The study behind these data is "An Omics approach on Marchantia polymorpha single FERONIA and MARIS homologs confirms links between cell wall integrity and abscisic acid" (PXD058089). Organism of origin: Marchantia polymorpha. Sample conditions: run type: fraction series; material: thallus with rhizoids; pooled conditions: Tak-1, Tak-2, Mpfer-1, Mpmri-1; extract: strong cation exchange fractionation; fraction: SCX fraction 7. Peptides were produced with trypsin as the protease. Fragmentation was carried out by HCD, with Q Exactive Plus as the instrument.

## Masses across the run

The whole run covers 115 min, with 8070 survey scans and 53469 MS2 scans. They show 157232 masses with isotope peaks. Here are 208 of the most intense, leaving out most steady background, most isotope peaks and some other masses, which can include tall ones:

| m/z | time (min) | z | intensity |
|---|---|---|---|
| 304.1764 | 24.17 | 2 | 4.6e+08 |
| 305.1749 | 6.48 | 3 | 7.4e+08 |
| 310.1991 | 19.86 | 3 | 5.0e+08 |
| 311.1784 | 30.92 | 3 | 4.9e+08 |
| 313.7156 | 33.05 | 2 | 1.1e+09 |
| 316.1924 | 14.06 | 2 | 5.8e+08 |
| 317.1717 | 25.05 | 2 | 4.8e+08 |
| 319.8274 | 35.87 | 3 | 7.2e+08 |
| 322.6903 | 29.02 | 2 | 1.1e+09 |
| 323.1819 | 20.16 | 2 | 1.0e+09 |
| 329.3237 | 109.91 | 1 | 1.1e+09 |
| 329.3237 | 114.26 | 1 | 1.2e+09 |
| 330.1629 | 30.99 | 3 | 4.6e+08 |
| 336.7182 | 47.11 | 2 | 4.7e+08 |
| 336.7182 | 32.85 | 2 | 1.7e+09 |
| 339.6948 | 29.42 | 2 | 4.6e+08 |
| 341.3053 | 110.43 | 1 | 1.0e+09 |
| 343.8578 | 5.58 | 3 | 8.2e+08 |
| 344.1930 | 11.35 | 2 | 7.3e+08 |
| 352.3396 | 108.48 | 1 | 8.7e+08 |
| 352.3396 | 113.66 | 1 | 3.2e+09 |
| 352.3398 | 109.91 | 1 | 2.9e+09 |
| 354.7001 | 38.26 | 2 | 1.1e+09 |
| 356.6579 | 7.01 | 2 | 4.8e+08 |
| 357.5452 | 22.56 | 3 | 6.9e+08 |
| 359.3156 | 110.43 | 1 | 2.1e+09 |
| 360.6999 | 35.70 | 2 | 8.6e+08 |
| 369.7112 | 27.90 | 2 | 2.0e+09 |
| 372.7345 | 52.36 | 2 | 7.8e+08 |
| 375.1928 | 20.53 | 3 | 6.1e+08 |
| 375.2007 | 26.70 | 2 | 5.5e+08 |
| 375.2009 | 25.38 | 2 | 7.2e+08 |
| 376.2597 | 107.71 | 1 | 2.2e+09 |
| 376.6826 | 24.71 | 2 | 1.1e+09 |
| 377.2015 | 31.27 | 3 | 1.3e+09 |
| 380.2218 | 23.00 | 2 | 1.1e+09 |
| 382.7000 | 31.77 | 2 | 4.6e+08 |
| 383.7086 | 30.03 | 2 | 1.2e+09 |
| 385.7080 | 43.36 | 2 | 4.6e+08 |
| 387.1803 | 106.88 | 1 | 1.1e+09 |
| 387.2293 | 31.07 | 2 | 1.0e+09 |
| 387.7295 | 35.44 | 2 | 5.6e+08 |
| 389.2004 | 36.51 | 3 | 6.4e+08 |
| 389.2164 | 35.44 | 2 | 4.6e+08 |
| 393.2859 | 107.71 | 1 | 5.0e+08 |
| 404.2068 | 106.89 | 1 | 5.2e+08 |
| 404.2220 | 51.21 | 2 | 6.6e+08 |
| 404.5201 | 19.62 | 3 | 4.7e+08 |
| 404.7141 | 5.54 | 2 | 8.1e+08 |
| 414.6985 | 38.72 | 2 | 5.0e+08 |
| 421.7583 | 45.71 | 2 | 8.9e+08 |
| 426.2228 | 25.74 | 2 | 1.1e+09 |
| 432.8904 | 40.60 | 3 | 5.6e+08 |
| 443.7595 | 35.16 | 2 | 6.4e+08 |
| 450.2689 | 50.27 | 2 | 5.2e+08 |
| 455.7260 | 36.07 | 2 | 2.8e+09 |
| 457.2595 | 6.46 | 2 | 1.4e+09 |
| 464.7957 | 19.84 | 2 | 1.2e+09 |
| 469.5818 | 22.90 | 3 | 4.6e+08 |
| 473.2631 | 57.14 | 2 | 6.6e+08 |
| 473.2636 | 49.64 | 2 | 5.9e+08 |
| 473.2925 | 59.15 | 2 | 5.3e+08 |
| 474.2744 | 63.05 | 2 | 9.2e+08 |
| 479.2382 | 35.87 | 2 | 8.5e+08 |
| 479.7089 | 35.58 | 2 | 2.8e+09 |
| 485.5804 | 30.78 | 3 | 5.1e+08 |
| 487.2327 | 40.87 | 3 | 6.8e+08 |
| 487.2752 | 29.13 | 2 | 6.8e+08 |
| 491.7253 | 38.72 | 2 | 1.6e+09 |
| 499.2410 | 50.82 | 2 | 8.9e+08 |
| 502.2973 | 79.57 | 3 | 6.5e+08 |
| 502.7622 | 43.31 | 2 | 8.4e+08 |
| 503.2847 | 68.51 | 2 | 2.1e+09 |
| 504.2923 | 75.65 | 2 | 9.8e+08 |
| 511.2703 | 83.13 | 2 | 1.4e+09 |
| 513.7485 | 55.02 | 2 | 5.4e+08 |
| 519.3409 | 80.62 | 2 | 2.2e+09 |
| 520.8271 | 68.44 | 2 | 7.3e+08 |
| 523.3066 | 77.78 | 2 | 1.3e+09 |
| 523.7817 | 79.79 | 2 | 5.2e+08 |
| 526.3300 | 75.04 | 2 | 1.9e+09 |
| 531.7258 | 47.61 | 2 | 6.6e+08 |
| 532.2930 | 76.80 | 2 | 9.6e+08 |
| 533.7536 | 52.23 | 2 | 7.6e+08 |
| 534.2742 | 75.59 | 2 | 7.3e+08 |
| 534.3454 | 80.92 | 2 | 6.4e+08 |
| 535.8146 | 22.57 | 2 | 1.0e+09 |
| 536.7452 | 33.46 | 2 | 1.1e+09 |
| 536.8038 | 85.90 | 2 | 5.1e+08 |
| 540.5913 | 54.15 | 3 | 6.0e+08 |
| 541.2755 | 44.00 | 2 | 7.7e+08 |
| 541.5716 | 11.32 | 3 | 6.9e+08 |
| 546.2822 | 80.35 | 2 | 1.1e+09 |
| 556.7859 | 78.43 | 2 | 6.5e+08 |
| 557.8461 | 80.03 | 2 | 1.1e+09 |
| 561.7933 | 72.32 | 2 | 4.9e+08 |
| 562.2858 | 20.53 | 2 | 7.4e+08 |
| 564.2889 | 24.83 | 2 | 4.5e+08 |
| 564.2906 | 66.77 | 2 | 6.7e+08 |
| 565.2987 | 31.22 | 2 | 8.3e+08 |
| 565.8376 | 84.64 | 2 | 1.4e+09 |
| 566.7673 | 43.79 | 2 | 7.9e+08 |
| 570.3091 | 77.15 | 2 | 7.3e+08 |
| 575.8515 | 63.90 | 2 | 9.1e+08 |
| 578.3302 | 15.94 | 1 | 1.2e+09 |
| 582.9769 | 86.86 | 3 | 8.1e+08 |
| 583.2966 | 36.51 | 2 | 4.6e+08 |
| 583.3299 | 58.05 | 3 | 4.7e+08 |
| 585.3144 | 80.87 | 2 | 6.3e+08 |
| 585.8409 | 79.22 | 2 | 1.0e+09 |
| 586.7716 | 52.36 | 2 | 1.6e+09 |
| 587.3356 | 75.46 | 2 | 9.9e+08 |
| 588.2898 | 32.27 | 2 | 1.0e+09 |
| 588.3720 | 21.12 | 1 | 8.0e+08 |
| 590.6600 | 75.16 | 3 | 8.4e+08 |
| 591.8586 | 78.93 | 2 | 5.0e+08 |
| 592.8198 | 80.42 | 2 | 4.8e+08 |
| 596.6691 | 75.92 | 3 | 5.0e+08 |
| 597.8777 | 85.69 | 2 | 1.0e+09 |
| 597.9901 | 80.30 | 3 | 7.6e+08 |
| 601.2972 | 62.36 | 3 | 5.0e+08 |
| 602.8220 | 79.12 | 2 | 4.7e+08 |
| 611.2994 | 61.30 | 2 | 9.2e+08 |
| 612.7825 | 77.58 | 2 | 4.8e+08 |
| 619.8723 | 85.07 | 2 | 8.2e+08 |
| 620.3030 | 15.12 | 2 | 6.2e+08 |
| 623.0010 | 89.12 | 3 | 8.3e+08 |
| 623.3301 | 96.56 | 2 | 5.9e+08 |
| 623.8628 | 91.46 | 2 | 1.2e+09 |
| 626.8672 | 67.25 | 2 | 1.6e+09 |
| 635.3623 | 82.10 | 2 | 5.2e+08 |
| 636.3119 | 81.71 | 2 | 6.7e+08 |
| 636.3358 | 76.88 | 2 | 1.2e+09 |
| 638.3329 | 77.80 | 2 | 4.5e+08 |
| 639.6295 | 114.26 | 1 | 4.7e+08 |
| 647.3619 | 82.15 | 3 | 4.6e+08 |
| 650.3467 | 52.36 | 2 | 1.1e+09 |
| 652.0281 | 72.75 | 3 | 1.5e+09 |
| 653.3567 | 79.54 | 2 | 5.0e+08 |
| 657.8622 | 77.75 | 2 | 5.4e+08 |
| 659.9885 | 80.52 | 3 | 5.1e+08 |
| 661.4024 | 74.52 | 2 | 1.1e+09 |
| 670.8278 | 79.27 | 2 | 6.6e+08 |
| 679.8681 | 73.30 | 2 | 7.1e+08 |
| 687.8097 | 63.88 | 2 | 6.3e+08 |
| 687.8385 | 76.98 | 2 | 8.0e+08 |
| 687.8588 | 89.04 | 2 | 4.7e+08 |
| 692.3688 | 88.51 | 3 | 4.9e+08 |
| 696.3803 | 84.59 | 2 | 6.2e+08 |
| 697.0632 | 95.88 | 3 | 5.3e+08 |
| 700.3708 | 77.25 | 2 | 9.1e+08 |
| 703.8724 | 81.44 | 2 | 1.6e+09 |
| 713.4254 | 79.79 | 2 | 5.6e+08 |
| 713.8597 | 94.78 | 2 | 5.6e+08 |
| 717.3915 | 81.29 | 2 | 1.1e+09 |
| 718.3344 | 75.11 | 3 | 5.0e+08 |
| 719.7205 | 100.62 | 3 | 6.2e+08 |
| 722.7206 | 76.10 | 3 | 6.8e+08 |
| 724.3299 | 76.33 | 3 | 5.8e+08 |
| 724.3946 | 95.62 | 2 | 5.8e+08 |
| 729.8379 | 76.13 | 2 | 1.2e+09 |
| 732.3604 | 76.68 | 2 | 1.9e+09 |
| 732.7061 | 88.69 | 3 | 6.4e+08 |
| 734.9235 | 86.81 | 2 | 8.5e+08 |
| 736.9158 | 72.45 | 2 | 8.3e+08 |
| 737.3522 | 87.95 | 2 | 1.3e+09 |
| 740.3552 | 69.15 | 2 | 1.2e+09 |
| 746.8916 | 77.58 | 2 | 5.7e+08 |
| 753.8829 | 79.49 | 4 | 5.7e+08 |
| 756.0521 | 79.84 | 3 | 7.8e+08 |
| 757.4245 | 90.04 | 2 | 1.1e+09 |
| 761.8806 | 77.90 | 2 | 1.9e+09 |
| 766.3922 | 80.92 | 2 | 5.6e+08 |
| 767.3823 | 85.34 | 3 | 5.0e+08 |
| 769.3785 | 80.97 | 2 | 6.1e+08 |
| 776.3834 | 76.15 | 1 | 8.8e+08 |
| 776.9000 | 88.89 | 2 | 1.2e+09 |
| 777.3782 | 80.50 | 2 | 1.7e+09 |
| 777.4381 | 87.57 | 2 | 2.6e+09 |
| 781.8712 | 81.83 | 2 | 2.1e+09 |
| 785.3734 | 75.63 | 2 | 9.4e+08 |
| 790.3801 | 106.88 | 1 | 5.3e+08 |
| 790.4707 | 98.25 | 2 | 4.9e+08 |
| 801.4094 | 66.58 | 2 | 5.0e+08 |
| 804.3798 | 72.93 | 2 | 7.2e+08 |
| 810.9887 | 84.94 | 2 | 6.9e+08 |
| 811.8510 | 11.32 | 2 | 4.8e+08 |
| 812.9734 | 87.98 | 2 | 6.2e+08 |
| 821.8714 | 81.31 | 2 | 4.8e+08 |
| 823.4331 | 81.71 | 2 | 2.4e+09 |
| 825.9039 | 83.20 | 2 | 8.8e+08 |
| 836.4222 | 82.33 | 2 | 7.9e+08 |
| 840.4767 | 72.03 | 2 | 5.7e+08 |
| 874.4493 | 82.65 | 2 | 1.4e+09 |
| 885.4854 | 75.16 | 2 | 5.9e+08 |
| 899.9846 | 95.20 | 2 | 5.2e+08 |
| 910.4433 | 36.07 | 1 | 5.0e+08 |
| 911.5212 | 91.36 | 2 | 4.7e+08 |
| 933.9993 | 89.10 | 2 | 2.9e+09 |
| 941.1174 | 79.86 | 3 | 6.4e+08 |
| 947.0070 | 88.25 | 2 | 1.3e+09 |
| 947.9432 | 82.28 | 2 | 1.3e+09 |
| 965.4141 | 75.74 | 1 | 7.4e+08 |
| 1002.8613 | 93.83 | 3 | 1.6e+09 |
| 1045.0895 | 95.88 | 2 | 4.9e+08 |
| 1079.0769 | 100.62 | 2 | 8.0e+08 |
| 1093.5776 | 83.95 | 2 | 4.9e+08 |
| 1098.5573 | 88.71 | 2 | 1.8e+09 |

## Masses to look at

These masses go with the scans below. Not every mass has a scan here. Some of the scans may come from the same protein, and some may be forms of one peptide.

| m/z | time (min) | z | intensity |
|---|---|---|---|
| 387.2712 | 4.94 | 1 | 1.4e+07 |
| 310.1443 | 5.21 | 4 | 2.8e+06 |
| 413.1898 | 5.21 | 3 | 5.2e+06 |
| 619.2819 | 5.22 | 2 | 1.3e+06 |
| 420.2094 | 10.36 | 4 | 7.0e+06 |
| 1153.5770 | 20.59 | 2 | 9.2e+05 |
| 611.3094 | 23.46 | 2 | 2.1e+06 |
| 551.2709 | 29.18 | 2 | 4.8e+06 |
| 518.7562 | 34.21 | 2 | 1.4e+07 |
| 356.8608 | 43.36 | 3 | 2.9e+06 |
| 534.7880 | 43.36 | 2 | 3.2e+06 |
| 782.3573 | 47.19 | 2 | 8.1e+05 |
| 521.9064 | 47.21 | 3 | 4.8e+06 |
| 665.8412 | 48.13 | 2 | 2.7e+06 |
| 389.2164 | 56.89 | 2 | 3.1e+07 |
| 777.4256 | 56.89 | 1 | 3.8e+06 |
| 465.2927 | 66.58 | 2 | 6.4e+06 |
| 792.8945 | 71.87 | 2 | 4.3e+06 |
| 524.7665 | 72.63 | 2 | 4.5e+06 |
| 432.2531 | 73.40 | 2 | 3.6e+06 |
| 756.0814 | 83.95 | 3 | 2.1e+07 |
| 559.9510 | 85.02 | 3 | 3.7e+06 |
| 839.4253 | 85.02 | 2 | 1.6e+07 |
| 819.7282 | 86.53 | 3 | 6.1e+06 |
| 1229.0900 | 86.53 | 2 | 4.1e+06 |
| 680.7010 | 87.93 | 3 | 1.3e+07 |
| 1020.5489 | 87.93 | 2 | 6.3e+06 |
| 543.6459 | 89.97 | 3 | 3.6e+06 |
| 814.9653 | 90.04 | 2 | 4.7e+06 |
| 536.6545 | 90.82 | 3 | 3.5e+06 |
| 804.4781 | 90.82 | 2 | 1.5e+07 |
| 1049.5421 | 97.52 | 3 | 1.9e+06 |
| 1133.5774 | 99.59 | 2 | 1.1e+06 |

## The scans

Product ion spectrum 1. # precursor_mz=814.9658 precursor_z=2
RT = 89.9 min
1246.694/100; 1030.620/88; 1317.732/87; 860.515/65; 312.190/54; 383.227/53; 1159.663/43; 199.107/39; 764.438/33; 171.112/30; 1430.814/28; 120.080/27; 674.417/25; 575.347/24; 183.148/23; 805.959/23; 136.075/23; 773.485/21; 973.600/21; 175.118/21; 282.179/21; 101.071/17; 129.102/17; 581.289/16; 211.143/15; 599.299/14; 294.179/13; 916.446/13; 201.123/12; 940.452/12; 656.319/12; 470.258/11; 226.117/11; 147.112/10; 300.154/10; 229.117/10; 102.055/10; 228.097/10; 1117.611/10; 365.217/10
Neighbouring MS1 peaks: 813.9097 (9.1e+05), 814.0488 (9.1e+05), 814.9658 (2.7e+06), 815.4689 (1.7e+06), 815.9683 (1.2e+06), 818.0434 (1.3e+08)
Candidates:
- TPIASEGLSVVSTVLR [confident, 99%]
Identified fragments: Imm-E at 102.055, a2 at 171.112, y1 at 175.118, int(PI-CO) at 183.148, b2 at 199.107, int(LS) at 201.123, int(PI) at 211.143, int(PIA) at 282.179, b3-H2O at 294.179, int(EGL) at 300.154, b3 at 312.190, b4-H2O at 365.217, b4 at 383.227, b5 at 470.258, y5 at 575.347, b6-H2O at 581.289, b6 at 599.299, b7 at 656.319, y6 at 674.417, y15^2 at 764.438, y7 at 773.485, p-H2O^2 at 805.959, y8 at 860.515, y9 at 973.600, y10 at 1030.620, y11 at 1159.663, y12 at 1246.694, y13 at 1317.732, y14 at 1430.814

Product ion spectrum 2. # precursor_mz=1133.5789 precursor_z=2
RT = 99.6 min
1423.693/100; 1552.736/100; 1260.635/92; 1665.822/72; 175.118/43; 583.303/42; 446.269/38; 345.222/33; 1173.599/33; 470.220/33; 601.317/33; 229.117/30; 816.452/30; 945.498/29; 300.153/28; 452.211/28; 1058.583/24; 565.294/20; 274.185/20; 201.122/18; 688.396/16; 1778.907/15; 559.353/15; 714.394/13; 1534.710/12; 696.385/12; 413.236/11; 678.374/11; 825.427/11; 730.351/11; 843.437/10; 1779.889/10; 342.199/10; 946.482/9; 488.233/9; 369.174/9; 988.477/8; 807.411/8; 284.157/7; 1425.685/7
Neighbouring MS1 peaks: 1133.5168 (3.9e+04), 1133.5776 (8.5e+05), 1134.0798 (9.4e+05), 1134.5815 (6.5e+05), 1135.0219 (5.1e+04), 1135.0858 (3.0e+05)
Candidates:
- DLASTLLEYSDLEQELTAVR [confident, 99%]
Identified fragments: y1 at 175.118, a2 at 201.122, b2 at 229.117, y2 at 274.185, b3 at 300.153, y3 at 345.222, b4-H2O at 369.174, y4 at 446.269, b5-H2O at 470.220, b5 at 488.233, y5 at 559.353, b6-H2O at 583.303, b6 at 601.317, y6 at 688.396, b7-H2O at 696.385, b7 at 714.394, y7 at 816.452, b8-H2O at 825.427, b8 at 843.437, y8 at 945.498, y9 at 1058.583, y10 at 1173.599, y11 at 1260.635, y12 at 1423.693, y13-H2O at 1534.710, y13 at 1552.736, y14 at 1665.822, y15 at 1778.907

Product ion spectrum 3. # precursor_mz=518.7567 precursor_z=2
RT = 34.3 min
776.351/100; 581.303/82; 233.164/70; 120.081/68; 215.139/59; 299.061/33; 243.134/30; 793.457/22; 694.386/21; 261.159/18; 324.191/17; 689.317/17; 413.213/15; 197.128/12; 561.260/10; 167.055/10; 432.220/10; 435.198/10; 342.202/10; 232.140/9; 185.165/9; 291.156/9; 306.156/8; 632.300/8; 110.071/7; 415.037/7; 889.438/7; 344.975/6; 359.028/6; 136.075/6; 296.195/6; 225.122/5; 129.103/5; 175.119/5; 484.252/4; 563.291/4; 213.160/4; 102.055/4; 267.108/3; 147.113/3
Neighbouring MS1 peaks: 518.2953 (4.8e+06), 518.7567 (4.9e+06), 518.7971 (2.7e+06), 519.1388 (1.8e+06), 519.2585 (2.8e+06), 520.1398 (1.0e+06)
Candidates:
- FLSGAEAEGR [confident, 99%]
Identified fragments: Imm-E at 102.055, Imm-F at 120.081, y1 at 175.119, y2 at 232.140, a2 at 233.164, b2 at 261.159, y4 at 432.220, y5 at 561.260, y6 at 632.300, y7 at 689.317, y8 at 776.351, y9 at 889.438
Probable co-eluting peptide: EIVLPAHEK (2+, m/z 518.30): y1 at 147.113, b2 at 243.134, b3 at 342.202, y3 at 413.213, y4 at 484.252, y5 at 581.303, y6 at 694.386, y7 at 793.457

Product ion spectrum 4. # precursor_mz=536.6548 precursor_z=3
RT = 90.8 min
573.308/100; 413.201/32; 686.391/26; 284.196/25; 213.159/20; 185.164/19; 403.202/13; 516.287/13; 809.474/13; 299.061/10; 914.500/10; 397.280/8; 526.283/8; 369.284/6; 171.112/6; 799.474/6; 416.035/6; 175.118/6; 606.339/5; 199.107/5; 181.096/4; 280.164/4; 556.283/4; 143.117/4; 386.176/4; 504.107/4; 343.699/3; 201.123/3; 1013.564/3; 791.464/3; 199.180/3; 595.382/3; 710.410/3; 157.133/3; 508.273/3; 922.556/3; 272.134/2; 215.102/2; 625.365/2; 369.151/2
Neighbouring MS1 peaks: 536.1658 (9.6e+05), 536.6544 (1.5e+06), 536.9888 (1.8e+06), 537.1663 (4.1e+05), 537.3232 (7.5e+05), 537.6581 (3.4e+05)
Candidates:
- VLALPTVDLIGINNR [confident, 99%]
Identified fragments: int(IG-CO) at 143.117, int(IG) at 171.112, y1 at 175.118, int(PT-H2O) at 181.096, a2 at 185.164, int(PT) at 199.107, int(TV) at 201.123, b2 at 213.159, int(VD) at 215.102, y2-NH3 at 272.134, b3 at 284.196, y6^2 at 343.699, a4 at 369.284, y3-NH3 at 386.176, b4 at 397.280, y3 at 403.202, int(PTVD) at 413.201, y4 at 516.287, int(PTVDL) at 526.283, y5-NH3 at 556.283, y5 at 573.308, b6 at 595.382, y11^2 at 606.339, y6 at 686.391, b8-H2O at 791.464, y7 at 799.474, b8 at 809.474, y8 at 914.500, b9 at 922.556, y9 at 1013.564

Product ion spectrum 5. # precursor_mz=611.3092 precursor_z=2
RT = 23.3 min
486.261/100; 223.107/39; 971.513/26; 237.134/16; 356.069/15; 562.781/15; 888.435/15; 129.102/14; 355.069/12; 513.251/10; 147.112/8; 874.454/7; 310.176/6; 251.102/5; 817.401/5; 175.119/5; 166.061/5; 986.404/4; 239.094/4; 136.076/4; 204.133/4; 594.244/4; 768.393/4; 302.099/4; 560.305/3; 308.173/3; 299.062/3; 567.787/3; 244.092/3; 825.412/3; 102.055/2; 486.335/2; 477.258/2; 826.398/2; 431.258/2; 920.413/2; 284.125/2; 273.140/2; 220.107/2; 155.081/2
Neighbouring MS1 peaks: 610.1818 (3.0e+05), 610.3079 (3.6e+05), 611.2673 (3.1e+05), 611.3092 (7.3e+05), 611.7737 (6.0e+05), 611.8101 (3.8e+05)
Candidates:
- SYPGEKENLGK [confident, 98%]
Identified fragments: Imm-E at 102.055, y1-H2O at 129.102, Imm-Y at 136.076, y1 at 147.112, int(PG) at 155.081, y2 at 204.133, a2 at 223.107, int(EN) at 244.092, b2 at 251.102, int(PGE) at 284.125, y4 at 431.258, y9-H2O^2 at 477.258, y9^2 at 486.261, y5 at 560.305, y10^2 at 567.787, y8 at 874.454, y9 at 971.513

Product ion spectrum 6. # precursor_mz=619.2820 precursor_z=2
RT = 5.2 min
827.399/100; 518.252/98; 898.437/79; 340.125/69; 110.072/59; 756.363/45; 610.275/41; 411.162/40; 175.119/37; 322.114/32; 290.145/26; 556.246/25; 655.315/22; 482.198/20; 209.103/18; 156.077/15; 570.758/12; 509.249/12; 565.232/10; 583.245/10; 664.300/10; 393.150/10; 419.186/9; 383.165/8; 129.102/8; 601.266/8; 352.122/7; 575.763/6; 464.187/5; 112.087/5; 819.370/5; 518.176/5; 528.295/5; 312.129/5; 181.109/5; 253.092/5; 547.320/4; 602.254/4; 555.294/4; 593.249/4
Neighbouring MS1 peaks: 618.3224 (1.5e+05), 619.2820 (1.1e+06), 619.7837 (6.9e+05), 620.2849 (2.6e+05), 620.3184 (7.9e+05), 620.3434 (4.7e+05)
Candidates:
- SDHAATVHEDR [confident, 99%]
Identified fragments: Imm-H at 110.072, Imm-R-NH3 at 112.087, y1 at 175.119, int(HA-CO) at 181.109, int(HA) at 209.103, int(DH) at 253.092, y2 at 290.145, a3 at 312.129, b3-H2O at 322.114, b3 at 340.125, a4 at 383.165, b4-H2O at 393.150, b4 at 411.162, y3 at 419.186, b5-H2O at 464.187, b5 at 482.198, y9-H2O^2 at 509.249, y9^2 at 518.252, y4 at 556.246, b6-H2O at 565.232, y10^2 at 575.763, b6 at 583.245, p-H2O^2 at 610.275, y5 at 655.315, b7-H2O at 664.300, y6 at 756.363, b8 at 819.370, y7 at 827.399, y8 at 898.437

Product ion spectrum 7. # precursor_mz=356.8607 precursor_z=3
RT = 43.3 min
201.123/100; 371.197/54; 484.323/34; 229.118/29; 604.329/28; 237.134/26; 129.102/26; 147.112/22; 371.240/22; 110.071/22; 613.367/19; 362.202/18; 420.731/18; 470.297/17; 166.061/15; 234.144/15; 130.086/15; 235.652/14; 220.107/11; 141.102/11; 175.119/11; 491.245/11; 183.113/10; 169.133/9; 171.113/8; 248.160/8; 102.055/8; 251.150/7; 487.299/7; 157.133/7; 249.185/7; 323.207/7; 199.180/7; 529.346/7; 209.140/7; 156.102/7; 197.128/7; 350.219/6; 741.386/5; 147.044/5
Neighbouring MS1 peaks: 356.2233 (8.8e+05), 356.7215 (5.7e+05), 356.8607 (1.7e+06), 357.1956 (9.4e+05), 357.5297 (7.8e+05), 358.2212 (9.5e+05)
Candidates:
- DLVHLEGASK [confident, 99%]
Identified fragments: Imm-E at 102.055, Imm-H at 110.071, y1-H2O at 129.102, y1-NH3 at 130.086, y1 at 147.112, a2 at 201.123, int(VH-CO) at 209.140, b2 at 229.118, y2 at 234.144, int(VH) at 237.134, int(HL) at 251.150, int(LVH) at 350.219, y4 at 362.202, y7^2 at 371.197, y8^2 at 420.731, y5 at 491.245, y6 at 604.329, y7 at 741.386

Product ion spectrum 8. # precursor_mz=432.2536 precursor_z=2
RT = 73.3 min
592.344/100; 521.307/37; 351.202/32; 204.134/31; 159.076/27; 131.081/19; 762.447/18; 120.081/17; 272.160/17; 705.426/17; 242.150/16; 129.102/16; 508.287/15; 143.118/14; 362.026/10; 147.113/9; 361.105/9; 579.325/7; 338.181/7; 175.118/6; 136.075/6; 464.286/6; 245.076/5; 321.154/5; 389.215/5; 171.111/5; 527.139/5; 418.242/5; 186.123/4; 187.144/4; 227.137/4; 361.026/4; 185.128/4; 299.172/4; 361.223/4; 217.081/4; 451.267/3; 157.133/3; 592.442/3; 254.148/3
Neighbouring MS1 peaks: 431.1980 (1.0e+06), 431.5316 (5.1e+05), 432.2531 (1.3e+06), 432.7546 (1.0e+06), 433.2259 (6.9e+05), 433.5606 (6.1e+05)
Candidates:
- TGIAGLFGK [confident, 99%]
Identified fragments: Imm-F at 120.081, y1-H2O at 129.102, a2 at 131.081, int(GI-CO) at 143.118, y1 at 147.113, int(IA-CO) at 157.133, b2 at 159.076, int(GI) at 171.111, int(IA) at 185.128, y2-H2O at 186.123, y2 at 204.134, int(GIA) at 242.150, b3-H2O at 254.148, b3 at 272.160, int(GIAG) at 299.172, y3 at 351.202, int(AGLF) at 389.215, y4 at 464.286, y5 at 521.307, y6 at 592.344, y7 at 705.426, y8 at 762.447

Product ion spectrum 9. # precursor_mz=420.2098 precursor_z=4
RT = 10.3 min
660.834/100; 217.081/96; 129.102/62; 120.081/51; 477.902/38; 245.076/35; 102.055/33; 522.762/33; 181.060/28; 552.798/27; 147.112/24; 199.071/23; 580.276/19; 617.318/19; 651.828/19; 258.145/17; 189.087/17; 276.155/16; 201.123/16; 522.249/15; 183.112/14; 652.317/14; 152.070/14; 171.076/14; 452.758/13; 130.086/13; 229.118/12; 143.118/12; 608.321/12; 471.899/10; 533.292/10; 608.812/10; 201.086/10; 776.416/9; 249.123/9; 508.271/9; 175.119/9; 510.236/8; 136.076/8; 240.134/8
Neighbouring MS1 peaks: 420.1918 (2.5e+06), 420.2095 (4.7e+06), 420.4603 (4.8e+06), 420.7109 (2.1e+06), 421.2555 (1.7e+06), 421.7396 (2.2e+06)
Candidates: unassigned

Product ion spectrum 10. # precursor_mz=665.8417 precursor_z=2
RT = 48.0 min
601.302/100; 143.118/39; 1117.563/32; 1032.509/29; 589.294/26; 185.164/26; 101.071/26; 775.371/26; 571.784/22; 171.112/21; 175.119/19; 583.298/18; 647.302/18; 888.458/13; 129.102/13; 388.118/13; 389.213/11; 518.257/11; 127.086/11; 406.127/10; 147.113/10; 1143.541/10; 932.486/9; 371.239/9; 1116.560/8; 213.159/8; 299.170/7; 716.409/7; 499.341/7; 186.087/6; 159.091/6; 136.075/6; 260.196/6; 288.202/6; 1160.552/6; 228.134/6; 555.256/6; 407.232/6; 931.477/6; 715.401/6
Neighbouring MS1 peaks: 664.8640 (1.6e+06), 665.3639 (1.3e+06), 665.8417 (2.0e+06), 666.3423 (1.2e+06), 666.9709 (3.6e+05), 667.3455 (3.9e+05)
Candidates:
- AVQGSLWAENQK [confident, 99%]
Identified fragments: Imm-Q at 101.071, y1-H2O at 129.102, a2 at 143.118, y1 at 147.113, Imm-W at 159.091, b2 at 171.112, b3 at 299.170, y3 at 389.213, y4 at 518.257, y10-H2O^2 at 571.784, y5 at 589.294, y6 at 775.371, y7 at 888.458, y9 at 1032.509, y10-NH3 at 1143.541

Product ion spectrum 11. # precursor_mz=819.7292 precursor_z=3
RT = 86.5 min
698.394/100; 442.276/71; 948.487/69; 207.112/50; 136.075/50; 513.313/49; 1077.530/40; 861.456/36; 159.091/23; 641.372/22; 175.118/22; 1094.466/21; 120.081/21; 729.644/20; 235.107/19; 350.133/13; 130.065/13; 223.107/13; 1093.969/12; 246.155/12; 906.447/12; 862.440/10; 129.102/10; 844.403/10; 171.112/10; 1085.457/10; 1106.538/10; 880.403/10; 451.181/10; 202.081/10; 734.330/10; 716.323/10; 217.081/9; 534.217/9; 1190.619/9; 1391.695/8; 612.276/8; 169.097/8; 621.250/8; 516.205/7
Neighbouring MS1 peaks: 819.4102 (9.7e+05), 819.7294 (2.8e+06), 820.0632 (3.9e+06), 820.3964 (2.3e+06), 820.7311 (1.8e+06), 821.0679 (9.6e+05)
Candidates:
- SFDTTSLQWSNLESYGQAPVAR [confident, 99%]
Identified fragments: Imm-F at 120.081, Imm-Y at 136.075, Imm-W at 159.091, int(AP) at 169.097, int(VA) at 171.112, y1 at 175.118, int(SN) at 202.081, a2 at 207.112, int(DT) at 217.081, b2 at 235.107, y2 at 246.155, b3 at 350.133, y4 at 442.276, b4 at 451.181, y5 at 513.313, b5-H2O at 534.217, b6-H2O at 621.250, y6 at 641.372, y7 at 698.394, b7-H2O at 734.330, y15-H2O^2 at 844.403, y8 at 861.456, b8 at 880.403, y9 at 948.487, y10 at 1077.530, y11 at 1190.619, y13 at 1391.695

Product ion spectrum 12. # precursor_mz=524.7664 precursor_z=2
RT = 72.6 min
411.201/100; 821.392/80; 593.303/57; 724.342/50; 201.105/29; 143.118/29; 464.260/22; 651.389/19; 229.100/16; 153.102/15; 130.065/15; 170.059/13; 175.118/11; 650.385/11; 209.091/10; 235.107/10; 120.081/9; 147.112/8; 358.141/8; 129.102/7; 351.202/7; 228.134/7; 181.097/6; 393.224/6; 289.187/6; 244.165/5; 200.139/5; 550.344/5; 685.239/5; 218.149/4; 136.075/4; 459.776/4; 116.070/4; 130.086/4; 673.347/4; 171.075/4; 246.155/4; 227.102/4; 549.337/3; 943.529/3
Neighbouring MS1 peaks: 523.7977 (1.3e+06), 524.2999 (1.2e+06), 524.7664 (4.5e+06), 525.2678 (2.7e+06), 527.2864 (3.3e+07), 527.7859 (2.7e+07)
Candidates:
- GGLPMEAFAR [confident, 99%]
Identified fragments: Imm-F at 120.081, y1 at 175.118, a3 at 200.139, int(PM-CO) at 201.105, b3 at 228.134, int(PM) at 229.100, y2 at 246.155, int(PME) at 358.141, y3 at 393.224, y7^2 at 411.201, y4 at 464.260, y5 at 593.303, y6 at 724.342, y7 at 821.392

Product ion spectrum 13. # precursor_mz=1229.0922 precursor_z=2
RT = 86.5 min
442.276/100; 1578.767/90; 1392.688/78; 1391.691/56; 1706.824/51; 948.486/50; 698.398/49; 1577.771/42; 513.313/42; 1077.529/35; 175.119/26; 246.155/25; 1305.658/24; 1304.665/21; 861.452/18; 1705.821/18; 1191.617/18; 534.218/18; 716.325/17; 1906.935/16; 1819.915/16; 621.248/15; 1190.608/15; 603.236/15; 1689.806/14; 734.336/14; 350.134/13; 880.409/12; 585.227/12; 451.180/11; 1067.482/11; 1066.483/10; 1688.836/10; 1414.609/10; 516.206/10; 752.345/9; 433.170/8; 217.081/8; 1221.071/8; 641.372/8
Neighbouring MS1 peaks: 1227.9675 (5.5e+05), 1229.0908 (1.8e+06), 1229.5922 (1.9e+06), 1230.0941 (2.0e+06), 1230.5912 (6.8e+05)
Same neutral mass as scan 11, at another charge and at about the same time. Shared peaks include that scan's y5, y6, y7, y8, y9, y10, y11 and y13.
Candidates:
- SFDTTSLQWSNLESYGQAPVAR [confident, 99%]
Identified fragments: y1 at 175.119, int(DT) at 217.081, y2 at 246.155, b3 at 350.134, b4-H2O at 433.170, y4 at 442.276, b4 at 451.180, y5 at 513.313, b5-H2O at 534.218, b6-H2O at 621.248, y6 at 641.372, y7 at 698.398, b7-H2O at 734.336, b7 at 752.345, y8 at 861.452, b8 at 880.409, y9 at 948.486, b9 at 1066.483, b9 isotope at 1067.482, y10 at 1077.529, y11 at 1190.608, y11 isotope at 1191.617, y12 at 1304.665, y12 isotope at 1305.658, y13 at 1391.691, y13 isotope at 1392.688, y14 at 1577.771, y15 at 1705.821

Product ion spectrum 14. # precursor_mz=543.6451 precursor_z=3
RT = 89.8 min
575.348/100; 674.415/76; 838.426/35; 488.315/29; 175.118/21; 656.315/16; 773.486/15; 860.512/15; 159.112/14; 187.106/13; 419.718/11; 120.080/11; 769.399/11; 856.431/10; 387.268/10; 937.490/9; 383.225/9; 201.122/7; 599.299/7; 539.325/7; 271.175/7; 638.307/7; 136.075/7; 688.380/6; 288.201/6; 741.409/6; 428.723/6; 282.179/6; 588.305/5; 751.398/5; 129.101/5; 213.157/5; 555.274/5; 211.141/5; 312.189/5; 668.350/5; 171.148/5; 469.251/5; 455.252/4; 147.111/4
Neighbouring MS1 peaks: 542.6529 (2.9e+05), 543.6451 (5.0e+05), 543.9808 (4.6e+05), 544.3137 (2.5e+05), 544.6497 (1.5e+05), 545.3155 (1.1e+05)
The same neutral mass as scan 1, at another charge and at about the same time. The peaks in common include that scan's b4, b6, b7, y1, y5, y6, y7 and y8.
Candidates:
- TPIASEGLSVVSTVLR [confident, 99%]
Identified fragments: int(SV-CO) at 159.112, y1 at 175.118, int(SV) at 187.106, int(LS) at 201.122, int(PI) at 211.141, int(VL) at 213.157, y2-NH3 at 271.175, int(PIA) at 282.179, y2 at 288.201, b3 at 312.189, b4 at 383.225, y3 at 387.268, y4 at 488.315, int(PIASEG) at 555.274, y5 at 575.348, b6 at 599.299, b7-H2O at 638.307, b7 at 656.315, y6 at 674.415, a8 at 741.409, b8-H2O at 751.398, b8 at 769.399, y7 at 773.486, b9-H2O at 838.426, b9 at 856.431, y8 at 860.512, b10-H2O at 937.490

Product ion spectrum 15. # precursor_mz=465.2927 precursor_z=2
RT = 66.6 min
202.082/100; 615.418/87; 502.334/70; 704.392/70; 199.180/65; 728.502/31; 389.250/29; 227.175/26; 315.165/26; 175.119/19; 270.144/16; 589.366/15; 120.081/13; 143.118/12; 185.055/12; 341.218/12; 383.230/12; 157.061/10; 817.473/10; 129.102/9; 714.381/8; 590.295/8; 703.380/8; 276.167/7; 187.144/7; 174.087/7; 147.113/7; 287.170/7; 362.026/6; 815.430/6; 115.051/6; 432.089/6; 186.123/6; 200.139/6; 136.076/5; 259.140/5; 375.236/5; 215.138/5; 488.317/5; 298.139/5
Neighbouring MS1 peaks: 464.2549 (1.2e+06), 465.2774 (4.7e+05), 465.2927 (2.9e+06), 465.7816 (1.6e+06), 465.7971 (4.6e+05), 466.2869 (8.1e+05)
Candidates:
- SNILILTR [confident, 98%]
Identified fragments: a2 at 174.087, y1 at 175.119, b2-NH3 at 185.055, int(LT-CO) at 187.144, int(IL-CO) at 199.180, b2 at 202.082, int(LT) at 215.138, int(IL) at 227.175, y2-NH3 at 259.140, y2 at 276.167, a3 at 287.170, b3-NH3 at 298.139, b3 at 315.165, int(NIL) at 341.218, y3 at 389.250, y4 at 502.334, y5 at 615.418, y6 at 728.502

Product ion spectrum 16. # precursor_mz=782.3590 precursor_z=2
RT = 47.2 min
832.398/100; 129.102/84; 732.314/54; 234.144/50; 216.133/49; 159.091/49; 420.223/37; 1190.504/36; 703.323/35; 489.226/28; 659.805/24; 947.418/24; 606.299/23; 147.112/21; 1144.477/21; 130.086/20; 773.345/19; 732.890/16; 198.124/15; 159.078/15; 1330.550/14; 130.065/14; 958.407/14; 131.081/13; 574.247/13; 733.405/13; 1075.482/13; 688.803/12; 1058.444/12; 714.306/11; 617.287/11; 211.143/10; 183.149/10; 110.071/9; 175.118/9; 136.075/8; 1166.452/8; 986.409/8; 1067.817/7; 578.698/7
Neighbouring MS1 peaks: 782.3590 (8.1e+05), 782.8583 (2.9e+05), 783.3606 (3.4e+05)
Candidates:
- SASKDQDPEWWSK [confident, 99%]
Identified fragments: y1-H2O at 129.102, y1-NH3 at 130.086, a2 at 131.081, y1 at 147.112, b2 at 159.078, Imm-W at 159.091, y2-H2O at 216.133, y2 at 234.144, y3 at 420.223, b5 at 489.226, y4 at 606.299, b6 at 617.287, y10^2 at 659.805, y11^2 at 703.323, b7-H2O at 714.306, b7 at 732.314, p-H2O^2 at 773.345, y6 at 832.398, y7 at 947.418, b9 at 958.407, y8-NH3 at 1058.444, y8 at 1075.482, b10 at 1144.477, y9 at 1190.504, b11 at 1330.550

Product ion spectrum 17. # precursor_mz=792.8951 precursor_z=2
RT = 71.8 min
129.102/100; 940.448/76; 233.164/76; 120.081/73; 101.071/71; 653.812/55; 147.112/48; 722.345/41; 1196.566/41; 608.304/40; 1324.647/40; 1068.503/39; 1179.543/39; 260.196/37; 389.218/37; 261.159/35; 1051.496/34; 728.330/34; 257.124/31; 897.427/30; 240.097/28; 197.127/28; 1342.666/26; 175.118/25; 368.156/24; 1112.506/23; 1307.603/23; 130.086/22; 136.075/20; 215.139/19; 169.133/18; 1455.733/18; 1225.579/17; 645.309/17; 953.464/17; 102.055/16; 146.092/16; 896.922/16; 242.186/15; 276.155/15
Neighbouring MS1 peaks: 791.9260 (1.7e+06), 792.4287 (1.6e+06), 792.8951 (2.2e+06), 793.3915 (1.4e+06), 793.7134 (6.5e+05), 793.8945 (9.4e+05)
Candidates:
- FLQQQFANGFQEK [confident, 99%]
Identified fragments: Imm-Q at 101.071, Imm-E at 102.055, Imm-F at 120.081, y1-H2O at 129.102, y1-NH3 at 130.086, y1 at 147.112, a2 at 233.164, int(QQ) at 257.124, b2 at 261.159, y2 at 276.155, b3 at 389.218, y5 at 608.304, y11-H2O^2 at 653.812, y6 at 722.345, y8 at 940.448, y9 at 1068.503, y10-NH3 at 1179.543, y10 at 1196.566, y11-NH3 at 1307.603

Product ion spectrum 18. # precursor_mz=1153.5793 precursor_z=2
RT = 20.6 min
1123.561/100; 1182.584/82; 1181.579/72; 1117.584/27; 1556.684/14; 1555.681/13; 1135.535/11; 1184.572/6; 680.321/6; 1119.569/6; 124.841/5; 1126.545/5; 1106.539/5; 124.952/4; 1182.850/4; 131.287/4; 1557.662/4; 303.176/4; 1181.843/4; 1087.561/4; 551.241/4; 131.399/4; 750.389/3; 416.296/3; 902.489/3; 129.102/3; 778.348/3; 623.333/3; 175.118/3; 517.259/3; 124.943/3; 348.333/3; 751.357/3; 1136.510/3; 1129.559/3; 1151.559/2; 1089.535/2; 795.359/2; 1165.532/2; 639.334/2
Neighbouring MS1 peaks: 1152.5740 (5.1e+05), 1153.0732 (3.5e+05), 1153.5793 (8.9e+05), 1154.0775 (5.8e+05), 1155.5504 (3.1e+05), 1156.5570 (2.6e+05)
Candidates: unidentified

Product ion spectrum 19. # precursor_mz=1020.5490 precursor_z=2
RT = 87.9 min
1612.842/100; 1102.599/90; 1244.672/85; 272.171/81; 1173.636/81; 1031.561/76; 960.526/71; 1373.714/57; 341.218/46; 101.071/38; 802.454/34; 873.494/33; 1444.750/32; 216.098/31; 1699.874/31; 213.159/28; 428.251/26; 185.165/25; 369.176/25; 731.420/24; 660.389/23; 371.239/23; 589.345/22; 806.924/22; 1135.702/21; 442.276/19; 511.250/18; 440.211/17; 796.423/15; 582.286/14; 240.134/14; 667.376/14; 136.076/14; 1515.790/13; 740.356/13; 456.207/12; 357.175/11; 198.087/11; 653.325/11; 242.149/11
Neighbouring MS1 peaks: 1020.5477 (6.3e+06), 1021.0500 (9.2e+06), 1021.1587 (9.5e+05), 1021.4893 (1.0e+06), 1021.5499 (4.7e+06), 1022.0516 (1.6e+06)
Candidates:
- VLQSPAAEAAAASAAAAFAVPR [confident, 99%]
Identified fragments: Imm-Q at 101.071, a2 at 185.165, int(QS-H2O) at 198.087, b2 at 213.159, int(QS) at 216.098, int(PAA) at 240.134, int(LQ) at 242.149, y2 at 272.171, b3 at 341.218, int(PAAE) at 369.176, y3 at 371.239, b4 at 428.251, int(PAAEA) at 440.211, y4 at 442.276, int(PAAEAA) at 511.250, y5 at 589.345, b7 at 667.376, y7 at 731.420, b8 at 796.423, y8 at 802.454, y18^2 at 806.924, y9 at 873.494, y10 at 960.526, y11 at 1031.561, y12 at 1102.599, y13 at 1173.636, y14 at 1244.672, y15 at 1373.714, y16 at 1444.750, y17 at 1515.790, y18 at 1612.842, y19 at 1699.874

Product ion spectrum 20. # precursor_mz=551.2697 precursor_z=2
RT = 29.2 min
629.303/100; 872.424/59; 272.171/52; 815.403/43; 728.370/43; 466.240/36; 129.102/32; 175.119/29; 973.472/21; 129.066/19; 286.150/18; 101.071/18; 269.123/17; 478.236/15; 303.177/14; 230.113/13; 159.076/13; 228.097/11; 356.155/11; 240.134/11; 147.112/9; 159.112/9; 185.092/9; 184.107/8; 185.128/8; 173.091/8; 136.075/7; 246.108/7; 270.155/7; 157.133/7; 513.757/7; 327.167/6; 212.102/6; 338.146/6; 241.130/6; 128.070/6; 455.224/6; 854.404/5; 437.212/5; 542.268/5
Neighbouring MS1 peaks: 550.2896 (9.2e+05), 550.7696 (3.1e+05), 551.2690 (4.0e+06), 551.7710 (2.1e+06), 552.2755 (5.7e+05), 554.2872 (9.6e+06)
Candidates:
- GATGSVYYQR [confident, 99%]
Identified fragments: a2 at 101.071, b2 at 129.066, Imm-Y at 136.075, int(TG) at 159.076, int(AT) at 173.091, y1 at 175.119, b3-H2O at 212.102, int(TGS-H2O) at 228.097, b3 at 230.113, int(TGS) at 246.108, b4-H2O at 269.123, y2-NH3 at 286.150, y2 at 303.177, b5-H2O at 356.155, b6-H2O at 455.224, y3 at 466.240, y8-H2O^2 at 478.236, y9-H2O^2 at 513.757, p-H2O^2 at 542.268, y4 at 629.303, y5 at 728.370, y6 at 815.403, y7 at 872.424, y8 at 973.472

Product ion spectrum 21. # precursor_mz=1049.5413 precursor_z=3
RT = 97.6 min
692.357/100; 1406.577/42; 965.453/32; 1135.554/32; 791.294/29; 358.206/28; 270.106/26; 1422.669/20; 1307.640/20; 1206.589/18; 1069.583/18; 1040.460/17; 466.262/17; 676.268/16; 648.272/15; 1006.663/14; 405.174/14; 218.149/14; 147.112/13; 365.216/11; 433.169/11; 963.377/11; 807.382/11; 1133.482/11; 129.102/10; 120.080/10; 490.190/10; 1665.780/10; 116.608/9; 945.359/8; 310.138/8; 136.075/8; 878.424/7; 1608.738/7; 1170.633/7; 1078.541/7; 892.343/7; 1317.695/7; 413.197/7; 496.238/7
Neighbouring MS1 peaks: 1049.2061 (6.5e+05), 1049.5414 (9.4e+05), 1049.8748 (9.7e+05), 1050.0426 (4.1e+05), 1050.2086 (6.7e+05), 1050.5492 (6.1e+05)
Candidates:
- YSINYYEVIPLSDTVAFTPTITDAIPNK picked at isotope +1 [possible, 60%]
Identified fragments: Imm-F at 120.080, y1-H2O at 129.102, Imm-Y at 136.075, y1 at 147.112, y3 at 358.206, y10 at 1069.583, y11 at 1170.633, y12 at 1317.695

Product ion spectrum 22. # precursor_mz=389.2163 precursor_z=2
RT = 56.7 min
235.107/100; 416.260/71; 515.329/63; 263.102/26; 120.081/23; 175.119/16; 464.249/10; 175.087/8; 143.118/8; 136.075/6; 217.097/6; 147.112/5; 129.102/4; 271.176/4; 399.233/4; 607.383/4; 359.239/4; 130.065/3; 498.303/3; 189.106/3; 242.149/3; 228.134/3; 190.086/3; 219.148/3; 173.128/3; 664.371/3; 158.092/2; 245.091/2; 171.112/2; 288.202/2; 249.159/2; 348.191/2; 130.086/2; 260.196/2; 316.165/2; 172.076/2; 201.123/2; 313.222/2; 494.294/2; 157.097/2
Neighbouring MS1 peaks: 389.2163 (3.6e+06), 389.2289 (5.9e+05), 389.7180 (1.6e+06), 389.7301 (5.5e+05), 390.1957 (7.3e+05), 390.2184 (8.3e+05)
Candidates:
- DFVGALR [confident, 99%]
Identified fragments: Imm-F at 120.081, int(VG-CO) at 129.102, int(VG) at 157.097, y1-NH3 at 158.092, y1 at 175.119, int(VGA) at 228.134, a2 at 235.107, int(GAL) at 242.149, b2-H2O at 245.091, b2 at 263.102, y2-NH3 at 271.176, y2 at 288.202, y3 at 359.239, y4-NH3 at 399.233, y4 at 416.260, y5-NH3 at 498.303, y5 at 515.329

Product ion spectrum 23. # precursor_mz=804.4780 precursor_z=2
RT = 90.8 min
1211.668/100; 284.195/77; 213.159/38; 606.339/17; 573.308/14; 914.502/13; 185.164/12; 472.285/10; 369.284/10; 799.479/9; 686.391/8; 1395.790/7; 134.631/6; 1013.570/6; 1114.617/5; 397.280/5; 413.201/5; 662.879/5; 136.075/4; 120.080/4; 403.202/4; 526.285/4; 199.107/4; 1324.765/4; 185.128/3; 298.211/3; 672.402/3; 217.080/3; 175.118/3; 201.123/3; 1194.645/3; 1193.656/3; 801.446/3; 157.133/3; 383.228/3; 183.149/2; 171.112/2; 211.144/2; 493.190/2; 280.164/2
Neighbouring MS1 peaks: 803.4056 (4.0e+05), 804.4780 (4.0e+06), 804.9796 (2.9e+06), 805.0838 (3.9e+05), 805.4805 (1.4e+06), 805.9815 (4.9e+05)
The same neutral mass as scan 4, at another charge and at about the same time. Recurring here: scan 4's y1, y3, y5, y6, y7, y8, y9 and y11^2.
Candidates:
- VLALPTVDLIGINNR [confident, 99%]
Identified fragments: int(LA-CO) at 157.133, int(IG) at 171.112, y1 at 175.118, int(LP-CO) at 183.149, int(LA) at 185.128, a2 at 185.164, int(PT) at 199.107, int(TV) at 201.123, int(LP) at 211.144, b2 at 213.159, b3 at 284.195, int(LAL) at 298.211, a4 at 369.284, int(ALPT) at 383.228, b4 at 397.280, y3 at 403.202, int(PTVD) at 413.201, int(PTVDL) at 526.285, y5 at 573.308, y11^2 at 606.339, y12^2 at 662.879, y6 at 686.391, y7 at 799.479, y8 at 914.502, y9 at 1013.570, y10 at 1114.617, y11-H2O at 1193.656, y11-NH3 at 1194.645, y11 at 1211.668, y13 at 1395.790

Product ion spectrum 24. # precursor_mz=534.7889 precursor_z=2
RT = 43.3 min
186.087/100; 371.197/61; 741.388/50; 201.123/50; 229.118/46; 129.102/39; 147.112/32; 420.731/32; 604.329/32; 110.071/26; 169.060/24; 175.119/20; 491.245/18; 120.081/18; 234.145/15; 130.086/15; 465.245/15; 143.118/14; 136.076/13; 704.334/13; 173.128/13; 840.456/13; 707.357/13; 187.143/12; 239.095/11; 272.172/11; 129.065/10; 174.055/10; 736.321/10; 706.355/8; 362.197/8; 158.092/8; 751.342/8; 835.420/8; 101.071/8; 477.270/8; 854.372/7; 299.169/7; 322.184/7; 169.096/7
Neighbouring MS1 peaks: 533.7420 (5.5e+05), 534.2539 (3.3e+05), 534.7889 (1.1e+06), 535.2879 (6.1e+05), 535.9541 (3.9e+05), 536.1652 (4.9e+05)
Same neutral mass as scan 7, in a different charge state and at about the same time. The peaks in common include that scan's b2, y1, y2, y5, y6, y7, y7^2 and y8^2.
Candidates:
- DLVHLEGASK [confident, 99%]
Identified fragments: int(GA-CO) at 101.071, Imm-H at 110.071, int(GA) at 129.065, y1-H2O at 129.102, y1-NH3 at 130.086, y1 at 147.112, a2 at 201.123, b2 at 229.118, y2 at 234.145, y7^2 at 371.197, y8^2 at 420.731, b4 at 465.245, y9^2 at 477.270, y5 at 491.245, y6 at 604.329, y7 at 741.388, y8 at 840.456

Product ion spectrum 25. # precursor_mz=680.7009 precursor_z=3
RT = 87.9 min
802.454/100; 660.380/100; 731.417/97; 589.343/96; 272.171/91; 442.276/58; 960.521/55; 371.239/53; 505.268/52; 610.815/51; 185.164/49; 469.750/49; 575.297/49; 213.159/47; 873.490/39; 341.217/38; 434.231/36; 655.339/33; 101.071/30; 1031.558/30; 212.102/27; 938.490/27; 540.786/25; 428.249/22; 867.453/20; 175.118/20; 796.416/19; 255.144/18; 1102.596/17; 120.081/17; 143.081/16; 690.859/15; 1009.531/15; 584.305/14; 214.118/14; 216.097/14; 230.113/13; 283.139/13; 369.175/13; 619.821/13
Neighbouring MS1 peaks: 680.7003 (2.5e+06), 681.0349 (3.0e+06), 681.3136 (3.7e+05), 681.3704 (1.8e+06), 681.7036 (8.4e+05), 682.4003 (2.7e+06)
The same neutral mass as scan 19, at another charge and at about the same time. Recurring here: scan 19's y4, y5, y7, y8, y9, y10, y11 and y12.
Candidates:
- VLQSPAAEAAAASAAAAFAVPR [confident, 99%]
Identified fragments: Imm-Q at 101.071, Imm-F at 120.081, int(AA) at 143.081, y1 at 175.118, a2 at 185.164, int(AAS-H2O) at 212.102, b2 at 213.159, int(AAA) at 214.118, int(QS) at 216.097, int(AAS) at 230.113, y2-NH3 at 255.144, y2 at 272.171, b3 at 341.217, int(PAAE) at 369.175, y3 at 371.239, b4 at 428.249, y4 at 442.276, y5 at 589.343, y6 at 660.380, y7 at 731.417, b8 at 796.416, y8 at 802.454, b9 at 867.453, y9 at 873.490, b10 at 938.490, y10 at 960.521, b11 at 1009.531, y11 at 1031.558, y12 at 1102.596

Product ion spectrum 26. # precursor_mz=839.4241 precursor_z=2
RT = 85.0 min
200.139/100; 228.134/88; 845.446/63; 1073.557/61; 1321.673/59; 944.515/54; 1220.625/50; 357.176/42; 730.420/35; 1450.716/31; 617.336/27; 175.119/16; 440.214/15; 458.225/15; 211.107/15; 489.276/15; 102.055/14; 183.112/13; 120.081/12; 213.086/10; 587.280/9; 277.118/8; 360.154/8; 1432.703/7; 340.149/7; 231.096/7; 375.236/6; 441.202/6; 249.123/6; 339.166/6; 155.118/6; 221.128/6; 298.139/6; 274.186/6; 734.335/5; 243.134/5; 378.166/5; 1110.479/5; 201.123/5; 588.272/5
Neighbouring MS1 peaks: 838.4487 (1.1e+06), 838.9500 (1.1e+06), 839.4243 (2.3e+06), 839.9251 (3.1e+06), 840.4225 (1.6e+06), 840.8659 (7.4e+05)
Candidates:
- NLETFEVDIQNTVR [confident, 99%]
Identified fragments: Imm-E at 102.055, Imm-F at 120.081, y1 at 175.119, int(TV-H2O) at 183.112, a2 at 200.139, int(TV) at 201.123, b2-NH3 at 211.107, int(ET-H2O) at 213.086, int(TF-CO) at 221.128, b2 at 228.134, int(ET) at 231.096, int(LE) at 243.134, int(TF) at 249.123, y2 at 274.186, int(FE) at 277.118, b3-H2O at 339.166, b3-NH3 at 340.149, b3 at 357.176, int(ETF-H2O) at 360.154, y3 at 375.236, int(ETF) at 378.166, b4-H2O at 440.214, b4-NH3 at 441.202, b4 at 458.225, y4 at 489.276, b5-H2O at 587.280, b5-NH3 at 588.272, y5 at 617.336, y6 at 730.420, b6 at 734.335, y7 at 845.446, y8 at 944.515, y9 at 1073.557, y10 at 1220.625, y11 at 1321.673, y12-H2O at 1432.703, y12 at 1450.716

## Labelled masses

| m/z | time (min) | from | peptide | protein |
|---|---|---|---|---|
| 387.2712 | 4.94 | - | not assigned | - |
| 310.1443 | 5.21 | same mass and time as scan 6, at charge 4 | SDHAATVHEDR | ACB domain-containing protein (A0A176VB61) |
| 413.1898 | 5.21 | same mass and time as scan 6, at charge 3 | SDHAATVHEDR | ACB domain-containing protein (A0A176VB61) |
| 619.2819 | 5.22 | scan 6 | SDHAATVHEDR | ACB domain-containing protein (A0A176VB61) |
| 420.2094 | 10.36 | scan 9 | not assigned | - |
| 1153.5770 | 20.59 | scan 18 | not assigned | - |
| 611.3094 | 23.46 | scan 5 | SYPGEKENLGK | Formin-like protein (A0AAF6B9B3) |
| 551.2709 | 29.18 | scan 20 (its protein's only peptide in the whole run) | GATGSVYYQR | Dirigent protein (A0A176WJ35) (rests on one peptide) |
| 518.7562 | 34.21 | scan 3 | FLSGAEAEGR | Formin-like protein (A0AAF6B9B3) |
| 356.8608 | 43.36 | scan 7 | DLVHLEGASK | Formin-like protein (A0AAF6B9B3) |
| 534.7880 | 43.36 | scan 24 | DLVHLEGASK | Formin-like protein (A0AAF6B9B3) |
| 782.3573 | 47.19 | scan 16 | SASKDQDPEWWSK | ACB domain-containing protein (A0A176VB61) |
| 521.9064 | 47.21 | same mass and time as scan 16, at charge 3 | SASKDQDPEWWSK | ACB domain-containing protein (A0A176VB61) |
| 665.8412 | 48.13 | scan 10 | AVQGSLWAENQK | Formin-like protein (A0AAF6B9B3) |
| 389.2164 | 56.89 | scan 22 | DFVGALR | indole-3-glycerol-phosphate synthase (A0AAF6AW30) |
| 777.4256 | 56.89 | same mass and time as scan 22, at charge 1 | DFVGALR | indole-3-glycerol-phosphate synthase (A0AAF6AW30) |
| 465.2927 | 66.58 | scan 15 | SNILILTR | Formin-like protein (A0AAF6B9B3) |
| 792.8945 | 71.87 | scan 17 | FLQQQFANGFQEK | Formin-like protein (A0AAF6B9B3) |
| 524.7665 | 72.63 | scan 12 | GGLPMEAFAR | Formin-like protein (A0AAF6B9B3) |
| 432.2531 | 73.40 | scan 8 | TGIAGLFGK | indole-3-glycerol-phosphate synthase (A0AAF6AW30) |
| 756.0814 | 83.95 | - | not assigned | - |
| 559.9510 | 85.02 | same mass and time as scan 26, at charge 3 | NLETFEVDIQNTVR | indole-3-glycerol-phosphate synthase (A0AAF6AW30) |
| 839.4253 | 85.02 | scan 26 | NLETFEVDIQNTVR | indole-3-glycerol-phosphate synthase (A0AAF6AW30) |
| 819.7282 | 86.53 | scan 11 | SFDTTSLQWSNLESYGQAPVAR | ACB domain-containing protein (A0A176VB61) |
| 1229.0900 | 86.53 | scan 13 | SFDTTSLQWSNLESYGQAPVAR | ACB domain-containing protein (A0A176VB61) |
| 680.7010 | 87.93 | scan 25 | VLQSPAAEAAAASAAAAFAVPR | ACB domain-containing protein (A0A176VB61) |
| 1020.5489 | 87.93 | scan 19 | VLQSPAAEAAAASAAAAFAVPR | ACB domain-containing protein (A0A176VB61) |
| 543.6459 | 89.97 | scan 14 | TPIASEGLSVVSTVLR | ACB domain-containing protein (A0A176VB61) |
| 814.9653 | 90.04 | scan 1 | TPIASEGLSVVSTVLR | ACB domain-containing protein (A0A176VB61) |
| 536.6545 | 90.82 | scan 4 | VLALPTVDLIGINNR | indole-3-glycerol-phosphate synthase (A0AAF6AW30) |
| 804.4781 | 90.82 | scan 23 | VLALPTVDLIGINNR | indole-3-glycerol-phosphate synthase (A0AAF6AW30) |
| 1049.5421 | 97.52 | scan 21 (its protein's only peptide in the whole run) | YSINYYEVIPLSDTVAFTPTITDAIPNK picked at isotope +1 (uncertain) | Dirigent protein (A0A176WJ35), if the peptide is right (rests on one peptide) |
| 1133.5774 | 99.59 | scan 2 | DLASTLLEYSDLEQELTAVR | ACB domain-containing protein (A0A176VB61) |

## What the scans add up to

- Scans 1, 2, 6, 11, 13, 14, 16, 19 and 25: 6 peptides of ACB domain-containing protein (AXG93_4101s1150, A0A176VB61). These scans cover residues 167-179, 366-387, 439-449, 536-551, 585-606 and 673-692 of its 770 residues.
- Scans 3, 5, 7, 10, 12, 15, 17 and 24: 7 peptides of Formin-like protein (Mp_4g12830, A0AAF6B9B3). These scans cover residues 306-313, 358-367, 388-400, 709-720, 826-836, 957-966 and 1010-1019 of its 1119 residues.
- Scans 4, 8, 22, 23 and 26: 4 peptides of indole-3-glycerol-phosphate synthase (Mp_3g00950, A0AAF6AW30). These scans cover residues 180-186, 322-350 and 404-412 of its 427 residues.